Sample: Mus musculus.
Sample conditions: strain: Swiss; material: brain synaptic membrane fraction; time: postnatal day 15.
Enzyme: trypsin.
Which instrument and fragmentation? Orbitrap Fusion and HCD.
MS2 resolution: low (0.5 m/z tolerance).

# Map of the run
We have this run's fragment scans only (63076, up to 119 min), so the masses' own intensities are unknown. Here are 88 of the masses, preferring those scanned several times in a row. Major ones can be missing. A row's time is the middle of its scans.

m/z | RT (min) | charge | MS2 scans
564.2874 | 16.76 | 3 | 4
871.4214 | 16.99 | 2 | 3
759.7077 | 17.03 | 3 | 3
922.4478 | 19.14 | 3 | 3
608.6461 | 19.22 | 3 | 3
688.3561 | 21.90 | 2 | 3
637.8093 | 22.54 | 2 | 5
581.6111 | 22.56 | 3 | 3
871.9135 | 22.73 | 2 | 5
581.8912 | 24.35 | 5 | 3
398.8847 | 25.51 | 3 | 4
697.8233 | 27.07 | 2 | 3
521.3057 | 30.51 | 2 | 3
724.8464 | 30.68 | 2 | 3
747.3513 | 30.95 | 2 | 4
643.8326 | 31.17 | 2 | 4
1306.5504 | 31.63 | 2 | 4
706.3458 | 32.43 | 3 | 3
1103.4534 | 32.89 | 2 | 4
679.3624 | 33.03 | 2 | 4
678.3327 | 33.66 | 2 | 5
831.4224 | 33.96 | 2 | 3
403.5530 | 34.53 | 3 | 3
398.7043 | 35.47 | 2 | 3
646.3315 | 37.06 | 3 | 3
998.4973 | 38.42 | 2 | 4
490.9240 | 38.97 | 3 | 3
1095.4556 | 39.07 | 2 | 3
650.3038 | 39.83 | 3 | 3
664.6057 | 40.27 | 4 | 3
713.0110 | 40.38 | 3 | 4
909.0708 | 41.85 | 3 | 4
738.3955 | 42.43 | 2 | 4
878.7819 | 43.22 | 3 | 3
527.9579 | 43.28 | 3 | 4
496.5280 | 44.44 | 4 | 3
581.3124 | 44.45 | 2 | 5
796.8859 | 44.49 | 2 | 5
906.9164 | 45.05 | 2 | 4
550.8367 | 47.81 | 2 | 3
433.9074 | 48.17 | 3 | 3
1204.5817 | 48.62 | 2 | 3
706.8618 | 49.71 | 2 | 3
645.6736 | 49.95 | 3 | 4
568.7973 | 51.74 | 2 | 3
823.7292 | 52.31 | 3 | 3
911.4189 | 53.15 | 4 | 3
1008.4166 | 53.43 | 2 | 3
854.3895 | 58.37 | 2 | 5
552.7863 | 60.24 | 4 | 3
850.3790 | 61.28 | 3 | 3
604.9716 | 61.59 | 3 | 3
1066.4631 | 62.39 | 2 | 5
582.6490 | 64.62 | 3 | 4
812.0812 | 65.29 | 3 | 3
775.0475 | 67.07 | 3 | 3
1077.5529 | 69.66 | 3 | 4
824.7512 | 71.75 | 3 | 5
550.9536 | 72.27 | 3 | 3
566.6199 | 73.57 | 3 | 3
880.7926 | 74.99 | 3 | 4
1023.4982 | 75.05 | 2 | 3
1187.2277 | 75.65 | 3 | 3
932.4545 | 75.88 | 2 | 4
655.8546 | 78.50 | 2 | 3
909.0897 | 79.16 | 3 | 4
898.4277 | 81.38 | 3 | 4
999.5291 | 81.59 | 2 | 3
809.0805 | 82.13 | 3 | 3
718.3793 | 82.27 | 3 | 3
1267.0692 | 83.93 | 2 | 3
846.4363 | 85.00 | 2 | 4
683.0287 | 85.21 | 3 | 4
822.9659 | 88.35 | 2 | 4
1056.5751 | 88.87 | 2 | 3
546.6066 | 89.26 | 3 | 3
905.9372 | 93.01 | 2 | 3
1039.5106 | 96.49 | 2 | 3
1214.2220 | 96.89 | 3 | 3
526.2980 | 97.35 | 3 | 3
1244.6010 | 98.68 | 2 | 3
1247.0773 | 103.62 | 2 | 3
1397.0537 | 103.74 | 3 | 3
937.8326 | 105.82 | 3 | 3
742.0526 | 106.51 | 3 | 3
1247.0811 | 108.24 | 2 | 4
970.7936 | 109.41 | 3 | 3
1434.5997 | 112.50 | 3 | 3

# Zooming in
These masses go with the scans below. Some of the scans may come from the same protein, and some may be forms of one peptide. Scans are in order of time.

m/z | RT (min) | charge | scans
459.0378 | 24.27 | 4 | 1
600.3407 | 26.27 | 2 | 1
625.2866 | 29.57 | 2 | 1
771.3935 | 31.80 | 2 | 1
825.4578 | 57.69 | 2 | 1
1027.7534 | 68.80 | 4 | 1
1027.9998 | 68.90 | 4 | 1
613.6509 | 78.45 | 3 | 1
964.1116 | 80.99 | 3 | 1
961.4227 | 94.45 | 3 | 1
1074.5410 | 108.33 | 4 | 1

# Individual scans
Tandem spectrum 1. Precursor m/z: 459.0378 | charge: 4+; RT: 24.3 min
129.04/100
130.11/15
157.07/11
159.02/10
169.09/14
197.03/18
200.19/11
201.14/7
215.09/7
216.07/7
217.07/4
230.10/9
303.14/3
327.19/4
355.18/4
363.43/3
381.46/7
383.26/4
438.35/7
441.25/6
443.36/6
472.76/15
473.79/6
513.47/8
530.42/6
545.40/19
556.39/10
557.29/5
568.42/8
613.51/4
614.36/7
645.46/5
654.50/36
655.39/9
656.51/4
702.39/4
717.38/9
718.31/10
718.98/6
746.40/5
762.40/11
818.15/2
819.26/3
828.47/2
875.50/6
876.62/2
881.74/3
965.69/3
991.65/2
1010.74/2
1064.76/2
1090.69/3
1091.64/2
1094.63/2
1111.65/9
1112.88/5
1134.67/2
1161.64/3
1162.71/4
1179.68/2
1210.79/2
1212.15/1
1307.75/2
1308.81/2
Match: AKPTKPVTEVLRPVVAK, 99%
Source protein: Regulator of G-protein signaling 12 (Rgs12, Q8CGE9)
Fragment annotation:
129.04/100 = y1-H2O+
130.11/15 = ?
157.07/11 = ?
159.02/10 = y3++
169.09/14 = ?
197.03/18 = ?
200.19/11 = b2+ or y2-H2O+
201.14/7 = ?
215.09/7 = ?
216.07/7 = ?
217.07/4 = ?
230.10/9 = ?
303.14/3 = ?
327.19/4 = ?
355.18/4 = ?
363.43/3 = ?
381.46/7 = ?
383.26/4 = ?
438.35/7 = ?
441.25/6 = ?
443.36/6 = ?
472.76/15 = ?
473.79/6 = ?
513.47/8 = y5+
530.42/6 = ?
545.40/19 = y15+++
556.39/10 = y10++
557.29/5 = ?
568.42/8 = ?
613.51/4 = ?
614.36/7 = ?
645.46/5 = y12-H2O++
654.50/36 = y12++
655.39/9 = ?
656.51/4 = ?
702.39/4 = ?
717.38/9 = ?
718.31/10 = y13++
718.98/6 = ?
746.40/5 = ?
762.40/11 = ?
818.15/2 = ?
819.26/3 = ?
828.47/2 = ?
875.50/6 = ?
876.62/2 = ?
881.74/3 = ?
965.69/3 = ?
991.65/2 = ?
1010.74/2 = y9+
1064.76/2 = ?
1090.69/3 = ?
1091.64/2 = ?
1094.63/2 = ?
1111.65/9 = y10+
1112.88/5 = ?
1134.67/2 = ?
1161.64/3 = ?
1162.71/4 = ?
1179.68/2 = ?
1210.79/2 = y11+
1212.15/1 = ?
1307.75/2 = y12+
1308.81/2 = y12+ M+1

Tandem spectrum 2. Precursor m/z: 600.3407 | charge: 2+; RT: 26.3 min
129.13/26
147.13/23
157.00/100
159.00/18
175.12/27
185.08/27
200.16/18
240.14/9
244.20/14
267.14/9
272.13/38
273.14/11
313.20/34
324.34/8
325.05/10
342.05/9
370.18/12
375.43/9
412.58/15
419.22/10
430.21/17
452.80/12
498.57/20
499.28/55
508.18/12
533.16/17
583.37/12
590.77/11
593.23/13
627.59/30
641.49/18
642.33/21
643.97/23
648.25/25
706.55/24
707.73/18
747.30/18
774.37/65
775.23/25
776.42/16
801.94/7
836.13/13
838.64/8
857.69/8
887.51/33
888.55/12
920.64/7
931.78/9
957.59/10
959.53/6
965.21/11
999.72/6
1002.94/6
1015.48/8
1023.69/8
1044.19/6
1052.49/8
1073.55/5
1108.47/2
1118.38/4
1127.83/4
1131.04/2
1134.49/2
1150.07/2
Match: LAQILQNGSQK, 99%
Source protein: Tau-tubulin kinase 2 (Ttbk2, Q3UVR3)
Fragment annotation:
129.13/26 = y1-H2O+
147.13/23 = y1+
157.00/100 = a2+
159.00/18 = ?
175.12/27 = ?
185.08/27 = b2+
200.16/18 = ?
240.14/9 = ?
244.20/14 = ?
267.14/9 = y5++
272.13/38 = ?
273.14/11 = ?
313.20/34 = b3+
324.34/8 = ?
325.05/10 = ?
342.05/9 = ?
370.18/12 = ?
375.43/9 = ?
412.58/15 = ?
419.22/10 = y4+
430.21/17 = ?
452.80/12 = ?
498.57/20 = ?
499.28/55 = y9-H2O++
508.18/12 = y9++
533.16/17 = y5+
583.37/12 = ?
590.77/11 = ?
593.23/13 = ?
627.59/30 = ?
641.49/18 = ?
642.33/21 = ?
643.97/23 = ?
648.25/25 = ?
706.55/24 = ?
707.73/18 = ?
747.30/18 = ?
774.37/65 = y7+
775.23/25 = y7+ M+1
776.42/16 = ?
801.94/7 = ?
836.13/13 = ?
838.64/8 = b8+
857.69/8 = ?
887.51/33 = y8+
888.55/12 = y8+ M+1
920.64/7 = ?
931.78/9 = ?
957.59/10 = ?
959.53/6 = ?
965.21/11 = ?
999.72/6 = ?
1002.94/6 = ?
1015.48/8 = y9+
1023.69/8 = ?
1044.19/6 = ?
1052.49/8 = ?
1073.55/5 = ?
1108.47/2 = ?
1118.38/4 = ?
1127.83/4 = ?
1131.04/2 = ?
1134.49/2 = ?
1150.07/2 = ?

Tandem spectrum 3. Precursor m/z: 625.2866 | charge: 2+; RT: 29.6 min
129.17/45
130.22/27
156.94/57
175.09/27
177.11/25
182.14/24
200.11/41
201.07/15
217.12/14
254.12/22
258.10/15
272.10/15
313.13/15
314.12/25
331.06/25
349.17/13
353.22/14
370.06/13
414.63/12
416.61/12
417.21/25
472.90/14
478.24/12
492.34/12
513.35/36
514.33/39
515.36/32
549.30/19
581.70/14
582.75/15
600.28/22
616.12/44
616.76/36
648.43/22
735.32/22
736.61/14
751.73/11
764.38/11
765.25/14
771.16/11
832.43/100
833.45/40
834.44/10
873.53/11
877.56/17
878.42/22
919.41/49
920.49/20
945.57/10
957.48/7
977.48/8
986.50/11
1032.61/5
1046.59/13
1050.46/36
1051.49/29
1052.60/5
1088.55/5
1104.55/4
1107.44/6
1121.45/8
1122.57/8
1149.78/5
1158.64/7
Match: QAMSPSVAECAR, 99%
Source protein: E3 ubiquitin-protein ligase MYCBP2 (Mycbp2, Q7TPH6)
Fragment annotation:
129.17/45 = ?
130.22/27 = ?
156.94/57 = ?
175.09/27 = y1+
177.11/25 = ?
182.14/24 = b2-H2O+
200.11/41 = b2+
201.07/15 = ?
217.12/14 = ?
254.12/22 = ?
258.10/15 = ?
272.10/15 = ?
313.13/15 = b3-H2O+
314.12/25 = b3-NH3+
331.06/25 = b3+
349.17/13 = y3+
353.22/14 = ?
370.06/13 = ?
414.63/12 = ?
416.61/12 = y8++
417.21/25 = ?
472.90/14 = ?
478.24/12 = y4+
492.34/12 = ?
513.35/36 = ?
514.33/39 = ?
515.36/32 = ?
549.30/19 = y5+
581.70/14 = ?
582.75/15 = ?
600.28/22 = ?
616.12/44 = parent-H2O++
616.76/36 = ?
648.43/22 = y6+
735.32/22 = y7+
736.61/14 = ?
751.73/11 = ?
764.38/11 = ?
765.25/14 = ?
771.16/11 = ?
832.43/100 = y8+
833.45/40 = y8+ M+1
834.44/10 = ?
873.53/11 = ?
877.56/17 = ?
878.42/22 = ?
919.41/49 = y9+
920.49/20 = y9+ M+1
945.57/10 = ?
957.48/7 = ?
977.48/8 = ?
986.50/11 = ?
1032.61/5 = y10-H2O+
1046.59/13 = ?
1050.46/36 = y10+
1051.49/29 = y10+ M+1
1052.60/5 = ?
1088.55/5 = ?
1104.55/4 = y11-NH3+
1107.44/6 = ?
1121.45/8 = y11+
1122.57/8 = ?
1149.78/5 = ?
1158.64/7 = ?

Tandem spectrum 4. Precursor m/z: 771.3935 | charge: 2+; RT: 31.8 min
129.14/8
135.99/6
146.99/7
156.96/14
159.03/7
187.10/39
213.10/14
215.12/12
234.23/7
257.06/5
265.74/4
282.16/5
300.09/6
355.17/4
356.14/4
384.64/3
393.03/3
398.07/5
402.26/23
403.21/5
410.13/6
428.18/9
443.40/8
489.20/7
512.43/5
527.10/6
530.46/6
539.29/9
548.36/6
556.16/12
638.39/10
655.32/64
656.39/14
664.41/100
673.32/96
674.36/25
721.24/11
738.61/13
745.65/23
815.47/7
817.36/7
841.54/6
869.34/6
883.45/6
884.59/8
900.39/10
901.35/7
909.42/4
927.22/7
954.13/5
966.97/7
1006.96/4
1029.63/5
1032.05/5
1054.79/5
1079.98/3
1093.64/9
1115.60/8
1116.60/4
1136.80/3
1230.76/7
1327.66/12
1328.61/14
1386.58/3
Match: TLPDSQQVPSSPASK, 99%
Source protein: Regulator of G-protein signaling 12 (Rgs12, Q8CGE9)
Fragment annotation:
129.14/8 = y1-H2O+
135.99/6 = ?
146.99/7 = y1+
156.96/14 = ?
159.03/7 = ?
187.10/39 = a2+
213.10/14 = ?
215.12/12 = b2+
234.23/7 = y2+
257.06/5 = ?
265.74/4 = ?
282.16/5 = ?
300.09/6 = ?
355.17/4 = ?
356.14/4 = ?
384.64/3 = ?
393.03/3 = ?
398.07/5 = ?
402.26/23 = y4+
403.21/5 = y4+ M+1
410.13/6 = ?
428.18/9 = ?
443.40/8 = ?
489.20/7 = y5+
512.43/5 = ?
527.10/6 = ?
530.46/6 = ?
539.29/9 = ?
548.36/6 = ?
556.16/12 = ?
638.39/10 = ?
655.32/64 = y13-H2O++ or y7-H2O+
656.39/14 = ?
664.41/100 = y13++
673.32/96 = y7+
674.36/25 = y7+ M+1
721.24/11 = y14++
738.61/13 = ?
745.65/23 = ?
815.47/7 = ?
817.36/7 = ?
841.54/6 = a8+
869.34/6 = b8+
883.45/6 = y9-NH3+
884.59/8 = ?
900.39/10 = y9+
901.35/7 = y9+ M+1
909.42/4 = ?
927.22/7 = ?
954.13/5 = ?
966.97/7 = ?
1006.96/4 = ?
1029.63/5 = ?
1032.05/5 = ?
1054.79/5 = ?
1079.98/3 = ?
1093.64/9 = ?
1115.60/8 = y11+
1116.60/4 = y11+ M+1
1136.80/3 = ?
1230.76/7 = ?
1327.66/12 = y13+
1328.61/14 = ?
1386.58/3 = ?

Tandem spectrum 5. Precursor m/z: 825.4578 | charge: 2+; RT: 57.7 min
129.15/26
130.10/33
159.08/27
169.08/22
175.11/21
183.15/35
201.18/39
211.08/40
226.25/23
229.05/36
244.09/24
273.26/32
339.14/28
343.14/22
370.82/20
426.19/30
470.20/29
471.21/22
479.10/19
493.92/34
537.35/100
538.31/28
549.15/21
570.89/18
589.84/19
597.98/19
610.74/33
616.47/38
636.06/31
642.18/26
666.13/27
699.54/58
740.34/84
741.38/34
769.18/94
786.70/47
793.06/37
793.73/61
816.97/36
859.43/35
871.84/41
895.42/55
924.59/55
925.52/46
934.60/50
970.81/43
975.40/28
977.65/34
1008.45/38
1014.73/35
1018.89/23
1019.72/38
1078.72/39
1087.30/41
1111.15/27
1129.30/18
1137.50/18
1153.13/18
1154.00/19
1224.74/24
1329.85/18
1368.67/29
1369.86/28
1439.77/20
Match: LPAGSSELALSSPPPVK, 99%
Source protein: Regulator of G-protein signaling 12 (Rgs12, Q8CGE9)
Fragment annotation:
129.15/26 = y1-H2O+
130.10/33 = ?
159.08/27 = ?
169.08/22 = ?
175.11/21 = ?
183.15/35 = a2+
201.18/39 = ?
211.08/40 = b2+
226.25/23 = ?
229.05/36 = ?
244.09/24 = ?
273.26/32 = ?
339.14/28 = b4+
343.14/22 = y3+
370.82/20 = ?
426.19/30 = b5+
470.20/29 = ?
471.21/22 = ?
479.10/19 = ?
493.92/34 = ?
537.35/100 = y5+
538.31/28 = y5+ M+1
549.15/21 = ?
570.89/18 = ?
589.84/19 = ?
597.98/19 = ?
610.74/33 = ?
616.47/38 = ?
636.06/31 = ?
642.18/26 = b7+
666.13/27 = ?
699.54/58 = ?
740.34/84 = ?
741.38/34 = ?
769.18/94 = y16++
786.70/47 = ?
793.06/37 = ?
793.73/61 = ?
816.97/36 = ?
859.43/35 = ?
871.84/41 = ?
895.42/55 = y9+
924.59/55 = ?
925.52/46 = ?
934.60/50 = ?
970.81/43 = ?
975.40/28 = ?
977.65/34 = ?
1008.45/38 = y10+
1014.73/35 = ?
1018.89/23 = ?
1019.72/38 = ?
1078.72/39 = ?
1087.30/41 = ?
1111.15/27 = ?
1129.30/18 = ?
1137.50/18 = y11+
1153.13/18 = ?
1154.00/19 = ?
1224.74/24 = y12+
1329.85/18 = ?
1368.67/29 = y14+
1369.86/28 = y14+ M+1
1439.77/20 = y15+

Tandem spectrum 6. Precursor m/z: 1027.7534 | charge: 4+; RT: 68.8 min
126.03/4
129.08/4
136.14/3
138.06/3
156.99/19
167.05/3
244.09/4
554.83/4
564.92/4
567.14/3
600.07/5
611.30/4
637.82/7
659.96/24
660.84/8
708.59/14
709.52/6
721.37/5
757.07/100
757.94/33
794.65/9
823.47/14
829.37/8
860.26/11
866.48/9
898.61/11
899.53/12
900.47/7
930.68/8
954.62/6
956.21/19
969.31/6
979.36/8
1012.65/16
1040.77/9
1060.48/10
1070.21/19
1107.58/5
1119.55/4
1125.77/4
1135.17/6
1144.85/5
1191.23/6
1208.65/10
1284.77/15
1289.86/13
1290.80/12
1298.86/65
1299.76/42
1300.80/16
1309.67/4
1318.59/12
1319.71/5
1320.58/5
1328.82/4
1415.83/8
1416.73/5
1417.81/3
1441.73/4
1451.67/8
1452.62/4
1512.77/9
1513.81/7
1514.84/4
Match: DRGGNQYLRHEDEQVLLDQNSQPPPPSPFSVQAFNK, 90%
Source protein: E3 ubiquitin-protein ligase MYCBP2 (Mycbp2, Q7TPH6)
Fragment annotation:
126.03/4 = ?
129.08/4 = y1-H2O+
136.14/3 = imm(Y)
138.06/3 = ?
156.99/19 = ?
167.05/3 = ?
244.09/4 = ?
554.83/4 = ?
564.92/4 = ?
567.14/3 = ?
600.07/5 = ?
611.30/4 = ?
637.82/7 = ?
659.96/24 = y12++
660.84/8 = ?
708.59/14 = y13++
709.52/6 = ?
721.37/5 = b12++
757.07/100 = y14++
757.94/33 = ?
794.65/9 = b20+++
823.47/14 = b21+++
829.37/8 = ?
860.26/11 = ?
866.48/9 = b22+++
898.61/11 = b23+++
899.53/12 = b15++
900.47/7 = ?
930.68/8 = ?
954.62/6 = ?
956.21/19 = b16++
969.31/6 = ?
979.36/8 = ?
1012.65/16 = b17++
1040.77/9 = ?
1060.48/10 = b9+
1070.21/19 = b18++
1107.58/5 = y10-NH3+
1119.55/4 = ?
1125.77/4 = ?
1135.17/6 = ?
1144.85/5 = ?
1191.23/6 = b20++
1208.65/10 = ?
1284.77/15 = ?
1289.86/13 = b22-H2O++
1290.80/12 = ?
1298.86/65 = b22++
1299.76/42 = ?
1300.80/16 = ?
1309.67/4 = b11-NH3+
1318.59/12 = y12+
1319.71/5 = y12+ M+1
1320.58/5 = ?
1328.82/4 = ?
1415.83/8 = y13+
1416.73/5 = y13+ M+1
1417.81/3 = ?
1441.73/4 = b12+
1451.67/8 = ?
1452.62/4 = ?
1512.77/9 = y14+
1513.81/7 = y14+ M+1
1514.84/4 = ?

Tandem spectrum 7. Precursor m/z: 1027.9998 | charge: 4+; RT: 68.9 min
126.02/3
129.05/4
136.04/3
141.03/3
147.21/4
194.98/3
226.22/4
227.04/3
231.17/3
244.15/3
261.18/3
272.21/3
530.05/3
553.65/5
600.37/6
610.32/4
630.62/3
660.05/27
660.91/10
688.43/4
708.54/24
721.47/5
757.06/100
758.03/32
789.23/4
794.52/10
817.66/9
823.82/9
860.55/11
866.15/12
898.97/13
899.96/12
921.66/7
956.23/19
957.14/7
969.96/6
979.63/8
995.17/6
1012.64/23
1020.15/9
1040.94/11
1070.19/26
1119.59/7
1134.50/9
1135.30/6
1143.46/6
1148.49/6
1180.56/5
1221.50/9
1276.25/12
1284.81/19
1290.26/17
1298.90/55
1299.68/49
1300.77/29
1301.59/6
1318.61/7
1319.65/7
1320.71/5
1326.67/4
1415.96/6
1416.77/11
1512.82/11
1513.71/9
Match: DRGGNQYLRHEDEQVLLDQ(+0.98)NSQPPPPSPFSVQAFNK, 25%; or DRGGNQYLRHEDEQ(+0.98)VLLDQNSQPPPPSPFSVQAFNK, 20%; or DRGGNQYLRHEDEQVLLDQN(+0.98)SQPPPPSPFSVQAFNK, 15%; or DRGGNQYLRHEDEQVLLDQNSQPPPPSPFSVQAFNK via the M+1 peak, 10%; or something unlisted, 30%
Source protein: E3 ubiquitin-protein ligase MYCBP2 (Mycbp2, Q7TPH6), if the peptide is right
Fragment annotation, taking the likeliest candidate:
126.02/3 = ?
129.05/4 = y1-H2O+
136.04/3 = imm(Y)
141.03/3 = ?
147.21/4 = y1+
194.98/3 = ?
226.22/4 = ?
227.04/3 = ?
231.17/3 = ?
244.15/3 = ?
261.18/3 = y2+
272.21/3 = b2+
530.05/3 = ?
553.65/5 = ?
600.37/6 = a6+
610.32/4 = b6-H2O+
630.62/3 = ?
660.05/27 = y12++
660.91/10 = ?
688.43/4 = y6-H2O+
708.54/24 = y13++
721.47/5 = b12++
757.06/100 = y14++ or b19+++
758.03/32 = ?
789.23/4 = ?
794.52/10 = ?
817.66/9 = ?
823.82/9 = b21+++
860.55/11 = ?
866.15/12 = ?
898.97/13 = b23+++
899.96/12 = ?
921.66/7 = y17++
956.23/19 = b16++
957.14/7 = ?
969.96/6 = ?
979.63/8 = ?
995.17/6 = ?
1012.64/23 = b17++
1020.15/9 = ?
1040.94/11 = ?
1070.19/26 = b18++
1119.59/7 = ?
1134.50/9 = b19++
1135.30/6 = ?
1143.46/6 = ?
1148.49/6 = ?
1180.56/5 = b10-NH3+
1221.50/9 = y11+
1276.25/12 = ?
1284.81/19 = ?
1290.26/17 = b22-H2O++
1298.90/55 = b22++
1299.68/49 = ?
1300.77/29 = ?
1301.59/6 = ?
1318.61/7 = y12+
1319.65/7 = y12+ M+1
1320.71/5 = ?
1326.67/4 = b11+
1415.96/6 = ?
1416.77/11 = ?
1512.82/11 = y14+
1513.71/9 = y14+ M+1

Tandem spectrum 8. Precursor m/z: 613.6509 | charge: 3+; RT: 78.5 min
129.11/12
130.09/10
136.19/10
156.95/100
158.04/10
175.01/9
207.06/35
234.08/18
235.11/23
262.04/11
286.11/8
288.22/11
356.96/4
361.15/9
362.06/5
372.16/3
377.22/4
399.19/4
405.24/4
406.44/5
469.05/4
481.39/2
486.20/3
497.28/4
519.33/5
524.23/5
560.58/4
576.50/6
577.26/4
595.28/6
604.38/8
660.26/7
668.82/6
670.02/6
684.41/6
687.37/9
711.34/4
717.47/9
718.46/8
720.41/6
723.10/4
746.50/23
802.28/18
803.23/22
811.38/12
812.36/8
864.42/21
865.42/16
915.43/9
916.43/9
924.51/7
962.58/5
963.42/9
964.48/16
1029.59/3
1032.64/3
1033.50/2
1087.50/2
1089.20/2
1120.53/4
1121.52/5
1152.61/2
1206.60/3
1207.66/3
Match: SFLGDLSSASDKLIEEK, 99%
Source protein: Tau-tubulin kinase 2 (Ttbk2, Q3UVR3)
Fragment annotation:
129.11/12 = y1-H2O+
130.09/10 = ?
136.19/10 = ?
156.95/100 = ?
158.04/10 = ?
175.01/9 = ?
207.06/35 = a2+
234.08/18 = ?
235.11/23 = b2+
262.04/11 = ?
286.11/8 = ?
288.22/11 = ?
356.96/4 = ?
361.15/9 = ?
362.06/5 = ?
372.16/3 = ?
377.22/4 = a4+
399.19/4 = ?
405.24/4 = ?
406.44/5 = ?
469.05/4 = ?
481.39/2 = y8++
486.20/3 = ?
497.28/4 = ?
519.33/5 = ?
524.23/5 = ?
560.58/4 = y10++
576.50/6 = ?
577.26/4 = ?
595.28/6 = ?
604.38/8 = ?
660.26/7 = y12++
668.82/6 = ?
670.02/6 = ?
684.41/6 = ?
687.37/9 = ?
711.34/4 = ?
717.47/9 = ?
718.46/8 = ?
720.41/6 = b7+
723.10/4 = ?
746.50/23 = y14++
802.28/18 = ?
803.23/22 = y15++
811.38/12 = ?
812.36/8 = ?
864.42/21 = ?
865.42/16 = ?
915.43/9 = ?
916.43/9 = ?
924.51/7 = ?
962.58/5 = ?
963.42/9 = ?
964.48/16 = ?
1029.59/3 = ?
1032.64/3 = y9+
1033.50/2 = y9+ M+1
1087.50/2 = ?
1089.20/2 = ?
1120.53/4 = ?
1121.52/5 = ?
1152.61/2 = ?
1206.60/3 = y11+
1207.66/3 = y11+ M+1

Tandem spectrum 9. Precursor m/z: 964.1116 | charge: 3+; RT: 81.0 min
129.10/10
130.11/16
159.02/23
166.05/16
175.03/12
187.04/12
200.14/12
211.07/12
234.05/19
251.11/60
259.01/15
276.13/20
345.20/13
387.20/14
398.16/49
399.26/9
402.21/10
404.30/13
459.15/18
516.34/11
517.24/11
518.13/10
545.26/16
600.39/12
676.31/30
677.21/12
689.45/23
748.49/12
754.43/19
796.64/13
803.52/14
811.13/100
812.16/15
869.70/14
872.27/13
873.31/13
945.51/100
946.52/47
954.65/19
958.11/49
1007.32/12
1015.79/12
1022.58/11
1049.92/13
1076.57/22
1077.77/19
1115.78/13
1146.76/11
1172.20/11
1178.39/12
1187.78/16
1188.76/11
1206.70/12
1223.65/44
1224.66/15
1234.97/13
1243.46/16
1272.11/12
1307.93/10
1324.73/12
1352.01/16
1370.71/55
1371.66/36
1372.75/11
Match: (-17.03)-QFGAECKYQFQAWGECDLNTALKTR, 90%
Source protein: Pleiotrophin (Ptn, P63089)
Fragment annotation:
129.10/10 = ?
130.11/16 = ?
159.02/23 = imm(W)
166.05/16 = ?
175.03/12 = y1+
187.04/12 = ?
200.14/12 = ?
211.07/12 = ?
234.05/19 = ?
251.11/60 = ?
259.01/15 = b2+
276.13/20 = y2+
345.20/13 = y6++
387.20/14 = b4+
398.16/49 = ?
399.26/9 = ?
402.21/10 = y7++
404.30/13 = y3+
459.15/18 = ?
516.34/11 = b5+ or y9++
517.24/11 = ?
518.13/10 = ?
545.26/16 = ?
600.39/12 = ?
676.31/30 = ?
677.21/12 = ?
689.45/23 = y6+
748.49/12 = ?
754.43/19 = ?
796.64/13 = ?
803.52/14 = y7+
811.13/100 = ?
812.16/15 = ?
869.70/14 = ?
872.27/13 = ?
873.31/13 = ?
945.51/100 = ?
946.52/47 = ?
954.65/19 = ?
958.11/49 = parent-H2O+++
1007.32/12 = ?
1015.79/12 = ?
1022.58/11 = ?
1049.92/13 = ?
1076.57/22 = ?
1077.77/19 = ?
1115.78/13 = ?
1146.76/11 = ?
1172.20/11 = ?
1178.39/12 = ?
1187.78/16 = b21++
1188.76/11 = ?
1206.70/12 = ?
1223.65/44 = ?
1224.66/15 = ?
1234.97/13 = ?
1243.46/16 = ?
1272.11/12 = ?
1307.93/10 = ?
1324.73/12 = ?
1352.01/16 = ?
1370.71/55 = ?
1371.66/36 = ?
1372.75/11 = ?

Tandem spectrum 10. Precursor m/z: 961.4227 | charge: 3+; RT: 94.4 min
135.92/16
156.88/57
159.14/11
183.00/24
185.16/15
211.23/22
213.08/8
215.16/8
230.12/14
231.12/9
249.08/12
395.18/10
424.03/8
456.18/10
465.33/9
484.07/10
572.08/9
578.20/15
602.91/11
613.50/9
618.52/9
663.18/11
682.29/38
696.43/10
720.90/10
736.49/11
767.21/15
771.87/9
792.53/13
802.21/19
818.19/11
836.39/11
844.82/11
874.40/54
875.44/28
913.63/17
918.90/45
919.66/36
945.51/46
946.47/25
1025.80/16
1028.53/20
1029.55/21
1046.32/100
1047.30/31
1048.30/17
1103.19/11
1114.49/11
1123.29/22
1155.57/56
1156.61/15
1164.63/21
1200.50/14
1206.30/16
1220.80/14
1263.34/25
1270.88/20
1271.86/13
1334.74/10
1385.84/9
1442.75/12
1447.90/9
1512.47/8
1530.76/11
Match: WRGGDDDEDPPLSGDDPLAGGFGFSFR, 90%
Source protein: Adenylate cyclase type 5 (Adcy5, P84309)
Fragment annotation:
135.92/16 = ?
156.88/57 = ?
159.14/11 = imm(W)
183.00/24 = ?
185.16/15 = ?
211.23/22 = ?
213.08/8 = ?
215.16/8 = ?
230.12/14 = ?
231.12/9 = ?
249.08/12 = ?
395.18/10 = ?
424.03/8 = ?
456.18/10 = ?
465.33/9 = ?
484.07/10 = ?
572.08/9 = b5+ or b10++
578.20/15 = ?
602.91/11 = ?
613.50/9 = y5+
618.52/9 = ?
663.18/11 = ?
682.29/38 = ?
696.43/10 = ?
720.90/10 = b13++
736.49/11 = ?
767.21/15 = ?
771.87/9 = ?
792.53/13 = ?
802.21/19 = b7+
818.19/11 = ?
836.39/11 = ?
844.82/11 = ?
874.40/54 = y8+
875.44/28 = y8+ M+1
913.63/17 = ?
918.90/45 = y18++
919.66/36 = ?
945.51/46 = y9+
946.47/25 = y9+ M+1
1025.80/16 = ?
1028.53/20 = ?
1029.55/21 = ?
1046.32/100 = b9+
1047.30/31 = b9+ M+1
1048.30/17 = ?
1103.19/11 = ?
1114.49/11 = ?
1123.29/22 = ?
1155.57/56 = y11+
1156.61/15 = y11+ M+1
1164.63/21 = ?
1200.50/14 = ?
1206.30/16 = ?
1220.80/14 = ?
1263.34/25 = ?
1270.88/20 = y25++ or y12+
1271.86/13 = ?
1334.74/10 = ?
1385.84/9 = ?
1442.75/12 = y14+
1447.90/9 = ?
1512.47/8 = ?
1530.76/11 = ?

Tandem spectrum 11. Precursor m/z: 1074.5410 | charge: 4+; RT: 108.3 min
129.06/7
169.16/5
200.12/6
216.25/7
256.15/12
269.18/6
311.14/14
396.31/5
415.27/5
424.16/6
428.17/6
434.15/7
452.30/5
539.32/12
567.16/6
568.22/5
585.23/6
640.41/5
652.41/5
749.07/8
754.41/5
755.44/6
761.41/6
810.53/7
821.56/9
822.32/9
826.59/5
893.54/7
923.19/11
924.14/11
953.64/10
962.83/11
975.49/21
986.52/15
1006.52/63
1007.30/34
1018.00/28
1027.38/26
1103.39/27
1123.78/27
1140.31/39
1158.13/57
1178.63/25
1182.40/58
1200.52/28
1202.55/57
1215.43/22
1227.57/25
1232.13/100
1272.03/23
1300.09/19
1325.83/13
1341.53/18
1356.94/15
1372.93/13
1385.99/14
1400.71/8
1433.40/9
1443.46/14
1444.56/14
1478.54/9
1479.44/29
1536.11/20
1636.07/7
Match: ATTPVNIDSQAQLADDILNAPHPDMFKEQQLQIFNLMK, 90%
Source protein: Regulator of G-protein signaling 12 (Rgs12, Q8CGE9)
Fragment annotation:
129.06/7 = y1-H2O+
169.16/5 = ?
200.12/6 = ?
216.25/7 = ?
256.15/12 = b3-H2O+
269.18/6 = ?
311.14/14 = ?
396.31/5 = ?
415.27/5 = ?
424.16/6 = ?
428.17/6 = ?
434.15/7 = ?
452.30/5 = b5-H2O+
539.32/12 = ?
567.16/6 = b6-NH3+
568.22/5 = ?
585.23/6 = ?
640.41/5 = ?
652.41/5 = y5+
749.07/8 = ?
754.41/5 = ?
755.44/6 = ?
761.41/6 = ?
810.53/7 = y20+++
821.56/9 = ?
822.32/9 = ?
826.59/5 = ?
893.54/7 = y7+
923.19/11 = ?
924.14/11 = y23+++
953.64/10 = ?
962.83/11 = y24+++ or b27-H2O+++
975.49/21 = ?
986.52/15 = y25+++
1006.52/63 = y8+
1007.30/34 = ?
1018.00/28 = ?
1027.38/26 = b10+
1103.39/27 = ?
1123.78/27 = ?
1140.31/39 = ?
1158.13/57 = y19++
1178.63/25 = ?
1182.40/58 = ?
1200.52/28 = y31+++
1202.55/57 = ?
1215.43/22 = y20++ or b33+++
1227.57/25 = ?
1232.13/100 = y32-H2O+++
1272.03/23 = y21++
1300.09/19 = ?
1325.83/13 = ?
1341.53/18 = y35+++
1356.94/15 = ?
1372.93/13 = ?
1385.99/14 = y23++
1400.71/8 = ?
1433.40/9 = ?
1443.46/14 = y24++
1444.56/14 = ?
1478.54/9 = y25++
1479.44/29 = ?
1536.11/20 = ?
1636.07/7 = ?

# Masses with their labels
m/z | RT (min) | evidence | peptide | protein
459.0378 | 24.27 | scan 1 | AKPTKPVTEVLRPVVAK | Rgs12
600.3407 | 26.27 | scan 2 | LAQILQNGSQK | Ttbk2
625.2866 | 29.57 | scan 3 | QAMSPSVAECAR | Mycbp2
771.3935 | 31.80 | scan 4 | TLPDSQQVPSSPASK | Rgs12
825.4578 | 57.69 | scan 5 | LPAGSSELALSSPPPVK | Rgs12
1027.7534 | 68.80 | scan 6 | DRGGNQYLRHEDEQVLLDQNSQPPPPSPFSVQAFNK | Mycbp2
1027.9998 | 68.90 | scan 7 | DRGGNQYLRHEDEQVLLDQ(+0.98)NSQPPPPSPFSVQAFNK (only a guess) | Mycbp2, if the peptide is right
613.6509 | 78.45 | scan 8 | SFLGDLSSASDKLIEEK | Ttbk2
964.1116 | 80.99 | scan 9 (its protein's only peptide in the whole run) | (-17.03)-QFGAECKYQFQAWGECDLNTALKTR | Ptn (rests on one peptide)
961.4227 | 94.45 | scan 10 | WRGGDDDEDPPLSGDDPLAGGFGFSFR | Adcy5
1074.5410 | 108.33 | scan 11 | ATTPVNIDSQAQLADDILNAPHPDMFKEQQLQIFNLMK | Rgs12

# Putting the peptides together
- Scans 1, 4, 5 and 11: 4 peptides of Regulator of G-protein signaling 12 (Rgs12, Q8CGE9). These scans cover residues 778-815, 840-854, 1050-1066 and 1222-1238 of its 1381 residues.
- Scans 2 and 8: 2 peptides of Tau-tubulin kinase 2 (Ttbk2, Q3UVR3). These scans cover residues 989-1005 and 1110-1120 of its 1243 residues.
- Scans 3 and 6: 2 peptides of E3 ubiquitin-protein ligase MYCBP2 (Mycbp2, Q7TPH6). These scans cover residues 2681-2716 and 3093-3104 of its 4749 residues. Scan 7 may belong here too.